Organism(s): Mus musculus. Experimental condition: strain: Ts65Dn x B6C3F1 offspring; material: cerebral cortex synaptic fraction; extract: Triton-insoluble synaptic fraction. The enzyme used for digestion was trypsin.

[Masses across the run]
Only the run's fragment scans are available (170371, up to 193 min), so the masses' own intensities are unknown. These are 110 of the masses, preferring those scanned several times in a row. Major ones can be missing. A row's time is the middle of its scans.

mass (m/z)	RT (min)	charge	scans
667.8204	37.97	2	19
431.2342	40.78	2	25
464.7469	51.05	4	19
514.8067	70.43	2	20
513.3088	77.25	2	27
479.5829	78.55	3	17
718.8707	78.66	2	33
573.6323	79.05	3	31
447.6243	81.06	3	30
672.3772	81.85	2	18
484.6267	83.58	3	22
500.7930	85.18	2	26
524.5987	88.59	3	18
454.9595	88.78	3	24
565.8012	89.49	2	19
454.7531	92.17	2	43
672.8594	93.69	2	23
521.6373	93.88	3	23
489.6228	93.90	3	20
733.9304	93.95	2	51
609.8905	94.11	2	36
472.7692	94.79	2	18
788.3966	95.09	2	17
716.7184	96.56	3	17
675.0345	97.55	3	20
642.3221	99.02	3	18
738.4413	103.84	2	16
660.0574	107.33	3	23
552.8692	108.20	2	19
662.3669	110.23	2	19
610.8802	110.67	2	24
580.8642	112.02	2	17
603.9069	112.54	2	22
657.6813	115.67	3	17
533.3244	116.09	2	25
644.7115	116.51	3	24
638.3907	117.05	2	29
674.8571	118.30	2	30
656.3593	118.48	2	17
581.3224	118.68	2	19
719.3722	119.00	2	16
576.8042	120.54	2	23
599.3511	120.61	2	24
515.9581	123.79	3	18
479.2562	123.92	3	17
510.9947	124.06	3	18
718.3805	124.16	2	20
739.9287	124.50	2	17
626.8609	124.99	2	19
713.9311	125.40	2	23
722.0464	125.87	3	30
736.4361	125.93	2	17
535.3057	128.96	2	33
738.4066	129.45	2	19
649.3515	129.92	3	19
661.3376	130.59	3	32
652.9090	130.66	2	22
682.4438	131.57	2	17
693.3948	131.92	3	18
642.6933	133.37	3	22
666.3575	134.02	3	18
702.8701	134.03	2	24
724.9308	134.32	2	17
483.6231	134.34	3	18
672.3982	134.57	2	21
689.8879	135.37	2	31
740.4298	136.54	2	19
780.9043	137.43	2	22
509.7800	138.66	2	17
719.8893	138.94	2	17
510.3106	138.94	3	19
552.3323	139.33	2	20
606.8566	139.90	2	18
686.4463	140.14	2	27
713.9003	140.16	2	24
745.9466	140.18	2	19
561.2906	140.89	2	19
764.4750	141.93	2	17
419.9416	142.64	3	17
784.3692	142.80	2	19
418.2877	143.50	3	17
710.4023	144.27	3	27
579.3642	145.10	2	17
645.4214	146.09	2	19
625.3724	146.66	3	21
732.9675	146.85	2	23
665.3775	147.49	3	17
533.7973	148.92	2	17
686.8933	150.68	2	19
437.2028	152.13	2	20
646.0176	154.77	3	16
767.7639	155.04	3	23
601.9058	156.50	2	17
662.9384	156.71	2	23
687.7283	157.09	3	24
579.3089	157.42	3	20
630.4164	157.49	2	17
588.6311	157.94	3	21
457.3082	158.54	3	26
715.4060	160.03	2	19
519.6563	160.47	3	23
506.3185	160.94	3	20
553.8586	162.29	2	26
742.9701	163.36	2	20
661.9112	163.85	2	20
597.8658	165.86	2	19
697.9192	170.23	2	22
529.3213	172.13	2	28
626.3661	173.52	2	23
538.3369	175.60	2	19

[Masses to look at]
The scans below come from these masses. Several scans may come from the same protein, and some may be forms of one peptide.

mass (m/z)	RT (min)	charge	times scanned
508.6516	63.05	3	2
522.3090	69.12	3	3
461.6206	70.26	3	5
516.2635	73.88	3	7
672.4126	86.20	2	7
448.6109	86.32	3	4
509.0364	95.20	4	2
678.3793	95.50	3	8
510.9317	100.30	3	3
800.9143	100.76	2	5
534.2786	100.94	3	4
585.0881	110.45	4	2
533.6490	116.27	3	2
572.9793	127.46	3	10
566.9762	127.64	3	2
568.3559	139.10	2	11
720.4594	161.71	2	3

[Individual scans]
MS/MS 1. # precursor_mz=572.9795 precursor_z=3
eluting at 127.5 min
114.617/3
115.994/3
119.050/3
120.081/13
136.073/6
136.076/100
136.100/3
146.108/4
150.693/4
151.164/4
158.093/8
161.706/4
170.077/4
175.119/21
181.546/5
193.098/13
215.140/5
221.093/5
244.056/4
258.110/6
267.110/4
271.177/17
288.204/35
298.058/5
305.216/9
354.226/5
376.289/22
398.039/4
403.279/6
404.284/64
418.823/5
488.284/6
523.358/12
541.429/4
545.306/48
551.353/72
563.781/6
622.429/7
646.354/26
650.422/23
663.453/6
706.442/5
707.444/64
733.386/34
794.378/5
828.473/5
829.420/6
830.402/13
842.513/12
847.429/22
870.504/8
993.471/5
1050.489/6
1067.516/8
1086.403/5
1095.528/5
Top hit: (tmtpro)-VFVGYNSTGAELR 99%
Ions assigned:
  120.081 Imm-F
  136.076 Imm-Y
  158.093 y1-NH3
  175.119 y1
  193.098 internal-GY-CO
  221.093 internal-GY
  258.110 internal-GAE
  271.177 y2-NH3
  288.204 y2
  305.216 whole tag
  376.289 a1
  404.284 b1
  488.284 y4
  523.358 a2
  545.306 y5
  551.353 b2
  622.429 a3
  646.354 y6
  650.422 b3
  707.444 b4
  733.386 y7
  829.420 y8-H2O
  830.402 y8-NH3
  842.513 a5
  847.429 y8
  870.504 b5
  993.471 y9-NH3
  1050.489 y10-NH3
  1067.516 y10

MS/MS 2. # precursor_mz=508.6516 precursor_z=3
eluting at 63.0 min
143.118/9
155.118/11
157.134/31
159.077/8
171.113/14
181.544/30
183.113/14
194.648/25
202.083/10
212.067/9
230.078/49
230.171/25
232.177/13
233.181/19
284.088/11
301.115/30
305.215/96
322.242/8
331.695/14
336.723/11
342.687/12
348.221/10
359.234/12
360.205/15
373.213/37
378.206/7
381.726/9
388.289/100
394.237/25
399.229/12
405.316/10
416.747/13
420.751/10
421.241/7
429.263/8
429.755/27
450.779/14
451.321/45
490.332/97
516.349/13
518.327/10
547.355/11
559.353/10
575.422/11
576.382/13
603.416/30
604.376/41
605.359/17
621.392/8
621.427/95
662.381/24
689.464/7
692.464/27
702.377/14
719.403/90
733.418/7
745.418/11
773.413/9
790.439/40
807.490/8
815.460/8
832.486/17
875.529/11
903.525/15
Top hit: IGK(tmtpro)NDAIGK(tmtpro) 99%
Ions assigned:
  143.118 a2
  171.113 b2
  301.115 internal-NDA
  305.215 whole tag
  359.234 b4++
  416.747 b5++
  451.321 y1
  490.332 y2-H2O
  575.422 a3
  603.416 b3
  604.376 internal-GK(tmtpro)N
  621.427 y3
  662.381 internal-K(tmtpro)ND
  692.464 y4
  719.403 internal-GK(tmtpro)ND
  733.418 internal-K(tmtpro)NDA
  807.490 y5
  815.460 b5-NH3
  832.486 b5
  875.529 a6
  903.525 b6

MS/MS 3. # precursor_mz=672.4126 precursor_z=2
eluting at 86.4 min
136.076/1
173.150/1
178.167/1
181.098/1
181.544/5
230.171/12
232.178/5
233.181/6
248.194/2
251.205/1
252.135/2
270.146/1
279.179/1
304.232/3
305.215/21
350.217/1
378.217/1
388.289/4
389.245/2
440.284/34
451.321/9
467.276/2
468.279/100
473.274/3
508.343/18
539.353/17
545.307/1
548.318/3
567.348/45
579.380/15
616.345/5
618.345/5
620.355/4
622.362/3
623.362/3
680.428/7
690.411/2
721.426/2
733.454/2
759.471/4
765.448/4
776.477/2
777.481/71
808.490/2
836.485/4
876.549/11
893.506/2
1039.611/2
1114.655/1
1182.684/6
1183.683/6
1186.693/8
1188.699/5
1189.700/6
Top hit: (tmtpro)-YVPTAGK(tmtpro) 99%
Ions assigned:
  136.076 Imm-Y
  252.135 internal-PTA-H2O
  270.146 internal-PTA
  305.215 whole tag
  389.245 y5++
  440.284 a1
  451.321 y1
  468.279 b1
  508.343 y2
  539.353 a2
  567.348 b2
  579.380 y3
  680.428 y4
  759.471 y5-H2O
  765.448 b4
  777.481 y5
  808.490 a5
  836.485 b5
  876.549 y6
  893.506 b6

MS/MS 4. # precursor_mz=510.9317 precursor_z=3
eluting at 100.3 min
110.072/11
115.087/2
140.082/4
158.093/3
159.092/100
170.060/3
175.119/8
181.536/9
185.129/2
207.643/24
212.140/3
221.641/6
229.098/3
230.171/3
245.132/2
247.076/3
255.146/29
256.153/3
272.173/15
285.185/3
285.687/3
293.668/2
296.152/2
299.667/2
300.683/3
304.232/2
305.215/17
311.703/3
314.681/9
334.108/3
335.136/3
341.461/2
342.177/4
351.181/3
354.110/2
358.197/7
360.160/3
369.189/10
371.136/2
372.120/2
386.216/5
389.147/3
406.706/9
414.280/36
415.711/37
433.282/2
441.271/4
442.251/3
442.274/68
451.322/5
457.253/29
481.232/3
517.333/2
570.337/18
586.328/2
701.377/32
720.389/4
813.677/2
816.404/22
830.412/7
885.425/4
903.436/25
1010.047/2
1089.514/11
Top hit: (tmtpro)-HWSDMLANPR 99%
Ions assigned:
  110.072 Imm-H
  158.093 y1-NH3
  159.092 Imm-W
  175.119 y1
  185.129 internal-LA
  221.641 b1++
  245.132 internal-ML
  247.076 internal-DM
  255.146 y2-NH3
  272.173 y2
  305.215 whole tag
  314.681 b2++
  334.108 internal-SDM
  358.197 b3++
  360.160 internal-DML
  369.189 y3-NH3
  371.136 internal-WSD-H2O
  386.216 y3
  389.147 internal-WSD
  406.706 b4-H2O++
  414.280 a1
  415.711 b4++
  442.274 b1
  457.253 y4
  481.232 b5++
  570.337 y5
  701.377 y6
  816.404 y7
  830.412 b4
  885.425 y8-H2O
  903.436 y8
  1089.514 y9

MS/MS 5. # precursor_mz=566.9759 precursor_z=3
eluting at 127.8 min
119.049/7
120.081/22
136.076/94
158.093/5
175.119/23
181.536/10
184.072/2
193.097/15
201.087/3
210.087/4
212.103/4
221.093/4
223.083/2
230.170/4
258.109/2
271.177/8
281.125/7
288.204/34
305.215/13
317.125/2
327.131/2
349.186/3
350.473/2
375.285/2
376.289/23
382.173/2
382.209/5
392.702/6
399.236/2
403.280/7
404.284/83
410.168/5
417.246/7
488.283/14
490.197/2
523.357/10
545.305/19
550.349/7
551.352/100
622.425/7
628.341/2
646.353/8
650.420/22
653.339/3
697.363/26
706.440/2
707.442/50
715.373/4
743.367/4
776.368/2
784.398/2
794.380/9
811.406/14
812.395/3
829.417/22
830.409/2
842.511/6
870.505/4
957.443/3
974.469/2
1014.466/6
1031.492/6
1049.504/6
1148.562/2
Against scan 1, this peptide measures about 18.01 Da lighter. The peaks in common include that scan's b3, b4, b5, y1, y2, y4, y5 and y6. Shifted by that mass: scan 1's y7 to 715.373, y8 to 829.417, y10 to 1049.504.
Top hit: (tmtpro)-VFVGYNS(-h2o)TGAELR 80% or (tmtpro)-VFVGYNST(-h2o)GAELR 10%
Ions assigned under the best match:
  120.081 Imm-F
  136.076 Imm-Y
  158.093 y1-NH3
  175.119 y1
  184.072 internal-NS(-h2o)
  193.097 internal-GY-CO
  201.087 internal-AE
  221.093 internal-GY
  258.109 internal-GAE
  271.177 y2-NH3
  288.204 y2
  305.215 whole tag
  349.186 y7-H2O++
  376.289 a1
  399.236 y3-H2O
  404.284 b1
  417.246 y3
  488.283 y4
  523.357 a2
  545.305 y5
  551.352 b2
  622.425 a3
  628.341 y6-H2O
  646.353 y6
  650.420 b3
  697.363 y7-H2O
  707.442 b4
  715.373 y7
  811.406 y8-H2O
  812.395 y8-NH3
  829.417 y8
  842.511 a5
  870.505 b5
  974.469 y9-H2O
  1031.492 y10-H2O
  1049.504 y10
  1148.562 y11

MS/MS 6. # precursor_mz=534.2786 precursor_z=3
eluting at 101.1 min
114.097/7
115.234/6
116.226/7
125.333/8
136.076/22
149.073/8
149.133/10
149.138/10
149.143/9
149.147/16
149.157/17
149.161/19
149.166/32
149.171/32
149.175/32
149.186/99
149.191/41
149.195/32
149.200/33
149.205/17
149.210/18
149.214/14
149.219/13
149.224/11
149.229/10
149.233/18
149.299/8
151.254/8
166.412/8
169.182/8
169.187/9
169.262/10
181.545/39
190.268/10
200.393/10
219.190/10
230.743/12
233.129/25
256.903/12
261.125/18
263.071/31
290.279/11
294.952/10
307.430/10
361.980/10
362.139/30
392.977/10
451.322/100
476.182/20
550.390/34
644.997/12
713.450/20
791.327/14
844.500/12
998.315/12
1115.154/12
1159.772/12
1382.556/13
Top hit: M(ox)DVGGLSDPYVK(tmtpro) 99%
Ions assigned:
  136.076 Imm-Y
  263.071 b2
  362.139 b3
  451.322 y1
  476.182 b5
  550.390 y2
  713.450 y3
  791.327 b8

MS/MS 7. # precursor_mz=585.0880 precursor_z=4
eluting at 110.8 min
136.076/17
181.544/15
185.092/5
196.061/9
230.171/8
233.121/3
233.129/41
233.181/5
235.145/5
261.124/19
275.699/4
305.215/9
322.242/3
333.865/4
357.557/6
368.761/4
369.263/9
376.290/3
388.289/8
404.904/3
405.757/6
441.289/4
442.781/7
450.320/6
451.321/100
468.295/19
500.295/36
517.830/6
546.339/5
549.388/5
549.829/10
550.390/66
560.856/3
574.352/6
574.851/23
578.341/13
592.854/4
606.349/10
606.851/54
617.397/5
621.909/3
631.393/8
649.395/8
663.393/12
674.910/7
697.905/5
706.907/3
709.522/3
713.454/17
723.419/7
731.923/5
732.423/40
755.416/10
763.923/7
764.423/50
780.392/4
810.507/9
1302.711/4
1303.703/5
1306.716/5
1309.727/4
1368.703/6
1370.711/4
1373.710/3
Relative to scan 6, the neutral mass is about 736.51 Da heavier. The peaks in common include that scan's y1, y2 and y3.
Top hit: (tmtpro)-K(tmtpro)M(ox)DVGGLSDPYVK(tmtpro) 99%
Ions assigned:
  136.076 Imm-Y
  233.129 internal-PY-CO
  261.124 internal-PY
  275.699 y2++
  305.215 whole tag
  369.263 b1++
  405.757 y4++
  442.781 b2++
  451.321 y1
  500.295 b3++
  549.829 b4++
  550.390 y2
  578.341 b5++
  606.851 b6++
  663.393 b7++
  697.905 b8-H2O++
  706.907 b8++
  709.522 a1
  713.454 y3
  755.416 b9-H2O++
  764.423 b9++
  810.507 y4

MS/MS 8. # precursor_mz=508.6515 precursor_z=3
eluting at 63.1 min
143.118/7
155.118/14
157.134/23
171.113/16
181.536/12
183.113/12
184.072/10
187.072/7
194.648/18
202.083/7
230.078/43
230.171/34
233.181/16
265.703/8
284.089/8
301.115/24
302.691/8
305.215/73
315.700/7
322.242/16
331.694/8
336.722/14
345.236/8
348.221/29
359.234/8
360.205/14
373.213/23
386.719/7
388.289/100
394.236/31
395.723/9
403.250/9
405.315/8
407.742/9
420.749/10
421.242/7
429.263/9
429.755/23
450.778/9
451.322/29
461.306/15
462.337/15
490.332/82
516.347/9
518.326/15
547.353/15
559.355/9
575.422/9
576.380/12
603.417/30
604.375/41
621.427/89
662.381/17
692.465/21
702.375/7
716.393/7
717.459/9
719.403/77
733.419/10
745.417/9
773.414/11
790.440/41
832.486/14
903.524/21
Same precursor as scan 2 and at about the same time. Shared peaks include that scan's b2, b3, b4++, b5, b6, y1, y3 and y4.
Top hit: IGK(tmtpro)NDAIGK(tmtpro) 99%
Ions assigned:
  143.118 a2
  171.113 b2
  305.215 whole tag
  359.234 b4++
  407.742 b5-H2O++
  451.322 y1
  490.332 y2-H2O
  575.422 a3
  603.417 b3
  621.427 y3
  692.465 y4
  717.459 b4
  832.486 b5
  903.524 b6

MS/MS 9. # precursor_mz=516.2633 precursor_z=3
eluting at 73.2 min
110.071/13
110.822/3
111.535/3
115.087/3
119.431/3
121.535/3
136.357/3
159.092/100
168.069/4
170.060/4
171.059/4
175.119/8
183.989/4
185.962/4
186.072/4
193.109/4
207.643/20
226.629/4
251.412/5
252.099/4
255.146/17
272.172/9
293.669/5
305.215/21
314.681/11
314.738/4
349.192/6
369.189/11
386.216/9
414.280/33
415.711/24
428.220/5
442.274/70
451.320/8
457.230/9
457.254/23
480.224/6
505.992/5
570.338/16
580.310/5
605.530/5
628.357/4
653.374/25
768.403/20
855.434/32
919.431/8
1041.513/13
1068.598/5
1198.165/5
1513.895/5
Against scan 4, the neutral mass is about 15.99 Da heavier. The peaks in common include that scan's b1, b2++, b4++, y1, y2, y3, y4 and y5. Shifted by that mass: that scan's y8 to 919.431.
Top hit: (tmtpro)-HWSDM(ox)LANPR 99%
Ions assigned:
  110.071 Imm-H
  159.092 Imm-W
  175.119 y1
  255.146 y2-NH3
  272.172 y2
  305.215 whole tag
  314.681 b2++
  349.192 b3-H2O++
  369.189 y3-NH3
  386.216 y3
  414.280 a1
  415.711 b4++
  442.274 b1
  457.254 y4
  480.224 b5-H2O++
  570.338 y5
  628.357 b2
  653.374 y6-CH4SO
  768.403 y7-CH4SO
  855.434 y8-CH4SO
  919.431 y8
  1041.513 y9-CH4SO

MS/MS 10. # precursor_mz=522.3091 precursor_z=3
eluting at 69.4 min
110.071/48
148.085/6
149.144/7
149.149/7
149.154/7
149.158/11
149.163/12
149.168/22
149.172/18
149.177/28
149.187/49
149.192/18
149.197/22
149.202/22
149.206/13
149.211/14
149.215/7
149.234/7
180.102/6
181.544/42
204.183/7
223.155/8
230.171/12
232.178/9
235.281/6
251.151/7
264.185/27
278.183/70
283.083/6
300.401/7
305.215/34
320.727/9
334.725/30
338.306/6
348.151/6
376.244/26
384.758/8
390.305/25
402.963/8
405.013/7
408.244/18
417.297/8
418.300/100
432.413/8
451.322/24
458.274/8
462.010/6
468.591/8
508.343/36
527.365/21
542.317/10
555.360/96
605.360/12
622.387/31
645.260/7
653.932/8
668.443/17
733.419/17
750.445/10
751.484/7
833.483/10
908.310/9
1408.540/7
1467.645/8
Top hit: (tmtpro)-IHLM(ox)QNGK(tmtpro) 99%
Ions assigned:
  110.071 Imm-H
  223.155 internal-HL-CO
  251.151 internal-HL
  278.183 b2++
  305.215 whole tag
  334.725 b3++
  390.305 a1
  408.244 b4++
  418.300 b1
  451.322 y1
  508.343 y2
  527.365 a2
  555.360 b2
  605.360 y3-NH3
  622.387 y3
  668.443 b3
  733.419 y4-NH3
  750.445 y4
  751.484 b4-CH4SO
  833.483 y5-CH4SO

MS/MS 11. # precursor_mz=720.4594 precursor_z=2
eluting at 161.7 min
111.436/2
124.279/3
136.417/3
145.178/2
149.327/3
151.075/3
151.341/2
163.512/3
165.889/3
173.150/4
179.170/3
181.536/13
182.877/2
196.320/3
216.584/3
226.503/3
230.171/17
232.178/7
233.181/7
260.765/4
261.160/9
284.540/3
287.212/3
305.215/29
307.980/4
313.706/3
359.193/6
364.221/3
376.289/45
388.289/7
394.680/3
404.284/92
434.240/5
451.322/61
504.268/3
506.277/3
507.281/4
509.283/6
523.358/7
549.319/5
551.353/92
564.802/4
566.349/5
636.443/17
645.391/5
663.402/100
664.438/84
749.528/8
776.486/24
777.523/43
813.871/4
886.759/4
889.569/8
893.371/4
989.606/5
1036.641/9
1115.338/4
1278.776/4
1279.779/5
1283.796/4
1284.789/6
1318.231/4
Top hit: (tmtpro)-VFLLPDK(tmtpro) 99%
Ions assigned:
  261.160 internal-FL
  305.215 whole tag
  376.289 a1
  404.284 b1
  451.322 y1
  523.358 a2
  549.319 y2-NH3
  551.353 b2
  566.349 y2
  636.443 a3
  645.391 y3-H2O
  663.402 y3
  664.438 b3
  749.528 a4
  776.486 y4
  777.523 b4
  889.569 y5
  989.606 b6
  1036.641 y6

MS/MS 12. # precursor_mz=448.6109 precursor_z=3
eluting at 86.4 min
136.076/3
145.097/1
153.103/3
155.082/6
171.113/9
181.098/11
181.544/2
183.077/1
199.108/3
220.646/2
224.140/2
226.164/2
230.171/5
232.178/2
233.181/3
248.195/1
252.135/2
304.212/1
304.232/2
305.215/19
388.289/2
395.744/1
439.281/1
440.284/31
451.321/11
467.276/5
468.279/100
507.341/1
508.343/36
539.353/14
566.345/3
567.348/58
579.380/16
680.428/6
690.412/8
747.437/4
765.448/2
The same neutral mass as scan 3, at another charge and at about the same time. The peaks in common include that scan's b1, b2, b4, y1, y2, y3 and y4.
Top hit: (tmtpro)-YVPTAGK(tmtpro) 99%
Ions assigned:
  136.076 Imm-Y
  171.113 internal-PT-CO
  181.098 internal-PT-H2O
  199.108 internal-PT
  226.164 y1++
  305.215 whole tag
  440.284 a1
  451.321 y1
  468.279 b1
  508.343 y2
  539.353 a2
  567.348 b2
  579.380 y3
  680.428 y4
  747.437 b4-H2O
  765.448 b4

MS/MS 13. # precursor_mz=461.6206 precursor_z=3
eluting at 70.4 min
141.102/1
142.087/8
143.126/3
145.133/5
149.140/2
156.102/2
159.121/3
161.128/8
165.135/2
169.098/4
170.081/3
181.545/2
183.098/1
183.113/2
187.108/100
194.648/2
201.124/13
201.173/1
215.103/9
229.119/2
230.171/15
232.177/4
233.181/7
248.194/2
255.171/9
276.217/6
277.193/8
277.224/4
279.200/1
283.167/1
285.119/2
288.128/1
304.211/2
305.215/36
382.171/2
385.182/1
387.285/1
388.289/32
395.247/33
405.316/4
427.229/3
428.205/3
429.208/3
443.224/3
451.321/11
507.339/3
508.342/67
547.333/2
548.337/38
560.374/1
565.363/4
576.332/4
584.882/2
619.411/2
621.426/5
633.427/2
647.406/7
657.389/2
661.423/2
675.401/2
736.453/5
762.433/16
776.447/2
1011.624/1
Top hit: DVK(tmtpro)DLGK(tmtpro) 98%
Ions assigned:
  187.108 a2
  201.124 internal-DL-CO
  215.103 b2
  229.119 internal-DL
  305.215 whole tag
  451.321 y1
  508.342 y2
  548.337 internal-K(tmtpro)D
  584.882 y5++
  619.411 a3
  621.426 y3
  647.406 b3
  661.423 internal-K(tmtpro)DL
  736.453 y4
  762.433 b4

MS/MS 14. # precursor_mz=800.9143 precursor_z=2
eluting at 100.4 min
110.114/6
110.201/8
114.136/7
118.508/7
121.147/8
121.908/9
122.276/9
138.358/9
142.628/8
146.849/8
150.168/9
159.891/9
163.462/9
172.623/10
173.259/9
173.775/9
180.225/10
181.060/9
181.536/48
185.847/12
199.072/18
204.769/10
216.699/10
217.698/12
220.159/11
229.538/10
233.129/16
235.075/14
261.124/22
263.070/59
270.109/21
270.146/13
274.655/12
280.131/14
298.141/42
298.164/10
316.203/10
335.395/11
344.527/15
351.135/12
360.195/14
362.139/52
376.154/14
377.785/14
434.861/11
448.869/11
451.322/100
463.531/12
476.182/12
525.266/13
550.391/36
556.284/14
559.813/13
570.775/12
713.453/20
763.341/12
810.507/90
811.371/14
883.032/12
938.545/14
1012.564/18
Same neutral mass as scan 6, at another charge. Shared peaks include that scan's b2, b3, b5, y1, y2 and y3.
Top hit: M(ox)DVGGLSDPYVK(tmtpro) 99%
Ions assigned:
  199.072 b2-CH4SO
  235.075 a2
  263.070 b2
  298.141 b3-CH4SO
  360.195 internal-PYV
  362.139 b3
  376.154 internal-DPY
  451.322 y1
  476.182 b5
  525.266 b6-CH4SO
  550.391 y2
  713.453 y3
  810.507 y4
  1012.564 y6

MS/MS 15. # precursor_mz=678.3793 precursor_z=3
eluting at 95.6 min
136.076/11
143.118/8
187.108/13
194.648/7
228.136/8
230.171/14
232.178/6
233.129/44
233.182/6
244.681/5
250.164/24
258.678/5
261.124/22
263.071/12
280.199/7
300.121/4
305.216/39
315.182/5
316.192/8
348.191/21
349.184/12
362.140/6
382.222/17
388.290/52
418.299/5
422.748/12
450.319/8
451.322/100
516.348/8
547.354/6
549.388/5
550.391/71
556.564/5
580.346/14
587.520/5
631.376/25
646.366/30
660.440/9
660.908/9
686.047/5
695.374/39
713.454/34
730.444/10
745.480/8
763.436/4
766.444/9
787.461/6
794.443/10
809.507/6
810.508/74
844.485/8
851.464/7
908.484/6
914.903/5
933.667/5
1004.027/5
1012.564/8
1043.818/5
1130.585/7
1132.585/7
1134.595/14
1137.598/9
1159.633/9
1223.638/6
Relative to scan 7, this peptide measures about 304.21 Da lighter. The peaks in common include scan 7's y1, y2, y3 and y4. Moved by the same mass, divided by the ion's charge: that scan's b3++ to 348.191.
Top hit: K(tmtpro)M(ox)DVGGLSDPYVK(tmtpro) 95%
Ions assigned:
  136.076 Imm-Y
  228.136 internal-GGL
  233.129 internal-PY-CO
  261.124 internal-PY
  263.071 internal-M(ox)D
  300.121 internal-SDP
  305.216 whole tag
  348.191 b3++
  362.140 internal-M(ox)DV
  451.322 y1
  516.348 b2-CH4SO
  550.391 y2
  580.346 b2
  631.376 b3-CH4SO
  695.374 b3
  713.454 y3
  730.444 b4-CH4SO
  766.444 a4
  787.461 b5-CH4SO
  794.443 b4
  810.508 y4
  844.485 b6-CH4SO
  851.464 b5
  908.484 b6
  1012.564 y6
  1159.633 b9-CH4SO
  1223.638 b9

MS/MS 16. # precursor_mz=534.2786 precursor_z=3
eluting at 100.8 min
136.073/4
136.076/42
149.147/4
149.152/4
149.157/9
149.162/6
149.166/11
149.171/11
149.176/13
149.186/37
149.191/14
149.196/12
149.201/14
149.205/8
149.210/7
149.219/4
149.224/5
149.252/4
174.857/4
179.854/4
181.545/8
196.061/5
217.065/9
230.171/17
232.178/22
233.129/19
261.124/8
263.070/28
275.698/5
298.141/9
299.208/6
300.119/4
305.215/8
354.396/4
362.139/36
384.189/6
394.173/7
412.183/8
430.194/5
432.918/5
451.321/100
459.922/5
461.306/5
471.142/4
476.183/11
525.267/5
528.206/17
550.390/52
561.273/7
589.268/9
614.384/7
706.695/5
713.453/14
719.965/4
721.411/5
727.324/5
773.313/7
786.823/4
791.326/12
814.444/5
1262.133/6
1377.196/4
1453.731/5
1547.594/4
Same precursor as scan 6 and at about the same time. Recurring here: that scan's b2, b3, b5, b8, y1, y2 and y3.
Top hit: M(ox)DVGGLSDPYVK(tmtpro) 99%
Ions assigned:
  136.076 Imm-Y
  233.129 internal-PY-CO
  261.124 internal-PY
  263.070 b2
  275.698 y2++
  298.141 b3-CH4SO
  300.119 internal-SDP
  305.215 whole tag
  362.139 b3
  412.183 b5-CH4SO
  451.321 y1
  476.183 b5
  525.267 b6-CH4SO
  550.390 y2
  561.273 a6
  589.268 b6
  713.453 y3
  727.324 b8-CH4SO
  773.313 b8-H2O
  791.326 b8

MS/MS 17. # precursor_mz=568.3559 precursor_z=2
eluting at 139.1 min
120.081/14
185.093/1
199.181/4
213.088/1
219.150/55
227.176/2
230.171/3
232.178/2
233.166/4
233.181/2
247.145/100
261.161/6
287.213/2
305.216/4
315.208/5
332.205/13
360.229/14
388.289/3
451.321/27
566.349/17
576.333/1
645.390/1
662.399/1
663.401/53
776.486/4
Against scan 11, the neutral mass is about 304.21 Da lighter. The peaks in common include that scan's y1, y2, y3 and y4. Moved by the same mass: scan 11's b2 to 247.145, b3 to 360.229.
Top hit: VFLLPDK(tmtpro) 98%
Ions assigned:
  120.081 Imm-F
  185.093 internal-PD-CO
  199.181 internal-LL-CO
  213.088 internal-PD
  219.150 a2
  227.176 internal-LL
  233.166 internal-FL-CO
  247.145 b2
  261.161 internal-FL
  305.216 whole tag
  360.229 b3
  451.321 y1
  566.349 y2
  645.390 y3-H2O
  663.401 y3
  776.486 y4

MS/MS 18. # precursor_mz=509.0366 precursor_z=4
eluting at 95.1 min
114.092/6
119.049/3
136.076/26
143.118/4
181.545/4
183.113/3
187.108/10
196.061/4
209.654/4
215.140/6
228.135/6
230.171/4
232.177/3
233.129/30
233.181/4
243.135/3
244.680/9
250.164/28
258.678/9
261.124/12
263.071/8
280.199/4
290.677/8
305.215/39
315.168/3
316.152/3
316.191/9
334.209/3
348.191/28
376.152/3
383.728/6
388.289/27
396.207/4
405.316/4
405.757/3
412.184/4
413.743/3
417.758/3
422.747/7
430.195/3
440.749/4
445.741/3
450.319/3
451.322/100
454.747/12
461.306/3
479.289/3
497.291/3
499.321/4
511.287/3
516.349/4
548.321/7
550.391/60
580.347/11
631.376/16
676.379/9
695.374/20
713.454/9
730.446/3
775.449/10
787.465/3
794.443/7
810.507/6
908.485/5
Same neutral mass as scan 15, in a different charge state. Shared peaks include that scan's b3, b3++, b4, b6, y1, y2, y3 and y4.
Top hit: K(tmtpro)M(ox)DVGGLSDPYVK(tmtpro) 70% or (tmtpro)-KM(ox)DVGGLSDPYVK(tmtpro) 25%
Ions assigned under the best match:
  136.076 Imm-Y
  228.135 internal-GGL
  233.129 internal-PY-CO
  261.124 internal-PY
  263.071 internal-M(ox)D
  290.677 b2++
  305.215 whole tag
  315.168 internal-GGLS
  316.152 internal-LSD
  348.191 b3++
  376.152 internal-DPY
  405.316 a1
  405.757 y4++
  445.741 b6-H2O++
  451.322 y1
  454.747 b6++
  511.287 b7++
  516.349 b2-CH4SO
  550.391 y2
  580.347 b2
  631.376 b3-CH4SO
  695.374 b3
  713.454 y3
  730.446 b4-CH4SO
  787.465 b5-CH4SO
  794.443 b4
  810.507 y4
  908.485 b6

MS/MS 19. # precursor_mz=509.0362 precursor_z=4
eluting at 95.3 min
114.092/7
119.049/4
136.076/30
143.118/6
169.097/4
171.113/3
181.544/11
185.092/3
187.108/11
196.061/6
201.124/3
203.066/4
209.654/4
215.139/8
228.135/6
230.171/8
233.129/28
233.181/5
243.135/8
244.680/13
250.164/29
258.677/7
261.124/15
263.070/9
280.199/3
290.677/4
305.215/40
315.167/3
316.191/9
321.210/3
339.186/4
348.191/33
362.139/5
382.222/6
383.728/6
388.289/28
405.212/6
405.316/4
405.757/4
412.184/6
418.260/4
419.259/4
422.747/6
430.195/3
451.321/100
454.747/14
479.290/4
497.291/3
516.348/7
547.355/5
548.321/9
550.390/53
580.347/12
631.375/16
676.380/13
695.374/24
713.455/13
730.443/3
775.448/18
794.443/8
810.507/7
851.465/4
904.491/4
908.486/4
Same neutral mass as scan 15, at another charge and at about the same time. The peaks in common include scan 15's b3++, b4, b5, b6, y1, y2, y3 and y4.
Top hit: K(tmtpro)M(ox)DVGGLSDPYVK(tmtpro) 85% or (tmtpro)-KM(ox)DVGGLSDPYVK(tmtpro) 15%
Ions assigned under the best match:
  136.076 Imm-Y
  143.118 internal-GL-CO
  171.113 internal-GL
  201.124 internal-LS
  203.066 internal-SD
  228.135 internal-GGL
  233.129 internal-PY-CO
  261.124 internal-PY
  263.070 internal-M(ox)D
  290.677 b2++
  305.215 whole tag
  315.167 internal-GGLS
  339.186 b3-H2O++
  348.191 b3++
  362.139 internal-M(ox)DV
  405.316 a1
  405.757 y4++
  451.321 y1
  454.747 b6++
  516.348 b2-CH4SO
  550.390 y2
  580.347 b2
  631.375 b3-CH4SO
  695.374 b3
  713.455 y3
  730.443 b4-CH4SO
  794.443 b4
  810.507 y4
  851.465 b5
  908.486 b6

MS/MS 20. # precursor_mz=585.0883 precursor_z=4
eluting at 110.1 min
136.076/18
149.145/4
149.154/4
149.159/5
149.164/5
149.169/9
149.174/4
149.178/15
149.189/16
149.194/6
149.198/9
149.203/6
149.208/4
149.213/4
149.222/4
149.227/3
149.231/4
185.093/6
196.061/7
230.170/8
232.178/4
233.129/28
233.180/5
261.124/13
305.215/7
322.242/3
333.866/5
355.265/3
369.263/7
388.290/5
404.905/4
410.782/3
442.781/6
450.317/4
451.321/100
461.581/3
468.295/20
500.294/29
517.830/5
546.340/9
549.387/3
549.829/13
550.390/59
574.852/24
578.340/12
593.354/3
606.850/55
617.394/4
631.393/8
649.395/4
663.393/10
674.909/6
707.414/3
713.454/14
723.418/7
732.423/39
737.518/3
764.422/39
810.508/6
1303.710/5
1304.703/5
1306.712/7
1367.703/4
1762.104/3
Same precursor as scan 7. The peaks in common include that scan's b5++, b6++, b7++, b9++, y1, y2, y3 and y4.
Top hit: (tmtpro)-K(tmtpro)M(ox)DVGGLSDPYVK(tmtpro) 99%
Ions assigned:
  136.076 Imm-Y
  233.129 internal-PY-CO
  261.124 internal-PY
  305.215 whole tag
  369.263 b1++
  442.781 b2++
  451.321 y1
  500.294 b3++
  549.829 b4++
  550.390 y2
  578.340 b5++
  606.850 b6++
  663.393 b7++
  713.454 y3
  737.518 b1
  764.422 b9++
  810.508 y4

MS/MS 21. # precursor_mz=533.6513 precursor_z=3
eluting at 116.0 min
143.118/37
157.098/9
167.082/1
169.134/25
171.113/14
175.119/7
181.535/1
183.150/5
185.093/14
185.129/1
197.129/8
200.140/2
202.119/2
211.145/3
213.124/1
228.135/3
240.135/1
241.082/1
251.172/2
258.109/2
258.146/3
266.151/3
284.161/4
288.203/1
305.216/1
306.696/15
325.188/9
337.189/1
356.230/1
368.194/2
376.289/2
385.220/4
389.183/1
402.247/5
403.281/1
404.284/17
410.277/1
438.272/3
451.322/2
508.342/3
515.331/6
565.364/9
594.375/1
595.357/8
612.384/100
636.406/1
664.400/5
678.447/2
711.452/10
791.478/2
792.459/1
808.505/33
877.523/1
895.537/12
Top hit: (tmtpro)-VPYQELGGK(tmtpro) 90%
Ions assigned:
  305.216 whole tag
  376.289 a1
  404.284 b1
  451.322 y1
  508.342 y2
  565.364 y3
  636.406 a3
  664.400 b3
  678.447 y4
  792.459 b4

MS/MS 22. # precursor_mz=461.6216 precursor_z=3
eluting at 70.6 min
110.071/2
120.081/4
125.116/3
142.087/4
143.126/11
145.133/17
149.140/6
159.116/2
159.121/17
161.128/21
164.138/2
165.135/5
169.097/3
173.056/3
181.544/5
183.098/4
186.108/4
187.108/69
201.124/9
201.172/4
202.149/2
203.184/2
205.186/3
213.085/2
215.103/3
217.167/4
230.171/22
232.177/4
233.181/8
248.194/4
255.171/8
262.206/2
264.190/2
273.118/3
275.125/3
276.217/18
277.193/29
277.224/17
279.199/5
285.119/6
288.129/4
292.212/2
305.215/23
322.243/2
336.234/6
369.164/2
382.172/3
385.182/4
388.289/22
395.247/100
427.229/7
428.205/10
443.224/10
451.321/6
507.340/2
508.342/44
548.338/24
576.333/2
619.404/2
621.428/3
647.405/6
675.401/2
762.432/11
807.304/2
Same precursor as scan 13 and at about the same time. Shared peaks include that scan's b2, b3, b4, y1, y2 and y3.
Top hit: DVK(tmtpro)DLGK(tmtpro) 65%
Ions assigned:
  187.108 a2
  215.103 b2
  305.215 whole tag
  451.321 y1
  508.342 y2
  621.428 y3
  647.405 b3
  762.432 b4

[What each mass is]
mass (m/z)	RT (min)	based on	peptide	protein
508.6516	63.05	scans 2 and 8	IGK(tmtpro)NDAIGK(tmtpro)	Syt1
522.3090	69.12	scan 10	(tmtpro)-IHLM(ox)QNGK(tmtpro)	Syt1 (or a close relative)
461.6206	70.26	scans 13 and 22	DVK(tmtpro)DLGK(tmtpro)	Syt1
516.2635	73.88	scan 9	(tmtpro)-HWSDM(ox)LANPR	Syt1 (or a close relative)
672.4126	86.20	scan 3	(tmtpro)-YVPTAGK(tmtpro)	Syt1 (or a close relative)
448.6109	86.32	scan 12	(tmtpro)-YVPTAGK(tmtpro)	Syt1 (or a close relative)
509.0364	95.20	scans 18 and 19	K(tmtpro)M(ox)DVGGLSDPYVK(tmtpro) (site uncertain)	Syt1 (or a close relative)
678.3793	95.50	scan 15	K(tmtpro)M(ox)DVGGLSDPYVK(tmtpro)	Syt1 (or a close relative)
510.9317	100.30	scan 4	(tmtpro)-HWSDMLANPR	Syt1 (or a close relative)
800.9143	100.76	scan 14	M(ox)DVGGLSDPYVK(tmtpro)	Syt1 (or a close relative)
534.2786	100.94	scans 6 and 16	M(ox)DVGGLSDPYVK(tmtpro)	Syt1 (or a close relative)
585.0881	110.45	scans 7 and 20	(tmtpro)-K(tmtpro)M(ox)DVGGLSDPYVK(tmtpro)	Syt1 (or a close relative)
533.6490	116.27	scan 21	(tmtpro)-VPYQELGGK(tmtpro)	a variant or close relative of Syt1
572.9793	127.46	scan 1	(tmtpro)-VFVGYNSTGAELR	Syt1
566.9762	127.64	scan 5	(tmtpro)-VFVGYNS(-h2o)TGAELR (site uncertain)	Syt1
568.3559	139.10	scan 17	VFLLPDK(tmtpro)	Syt1 (or a close relative)
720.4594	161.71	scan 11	(tmtpro)-VFLLPDK(tmtpro)	Syt1 (or a close relative)

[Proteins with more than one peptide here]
- Scans 1, 2, 3, 4, 5, 6, 7, 8, 9, 10, 11, 12, 13, 14, 15, 16, 17, 18, 19, 20 and 21: 10 peptides of Synaptotagmin-1 (Syt1, P46096) or of its close relatives. Scan 22 may belong here too.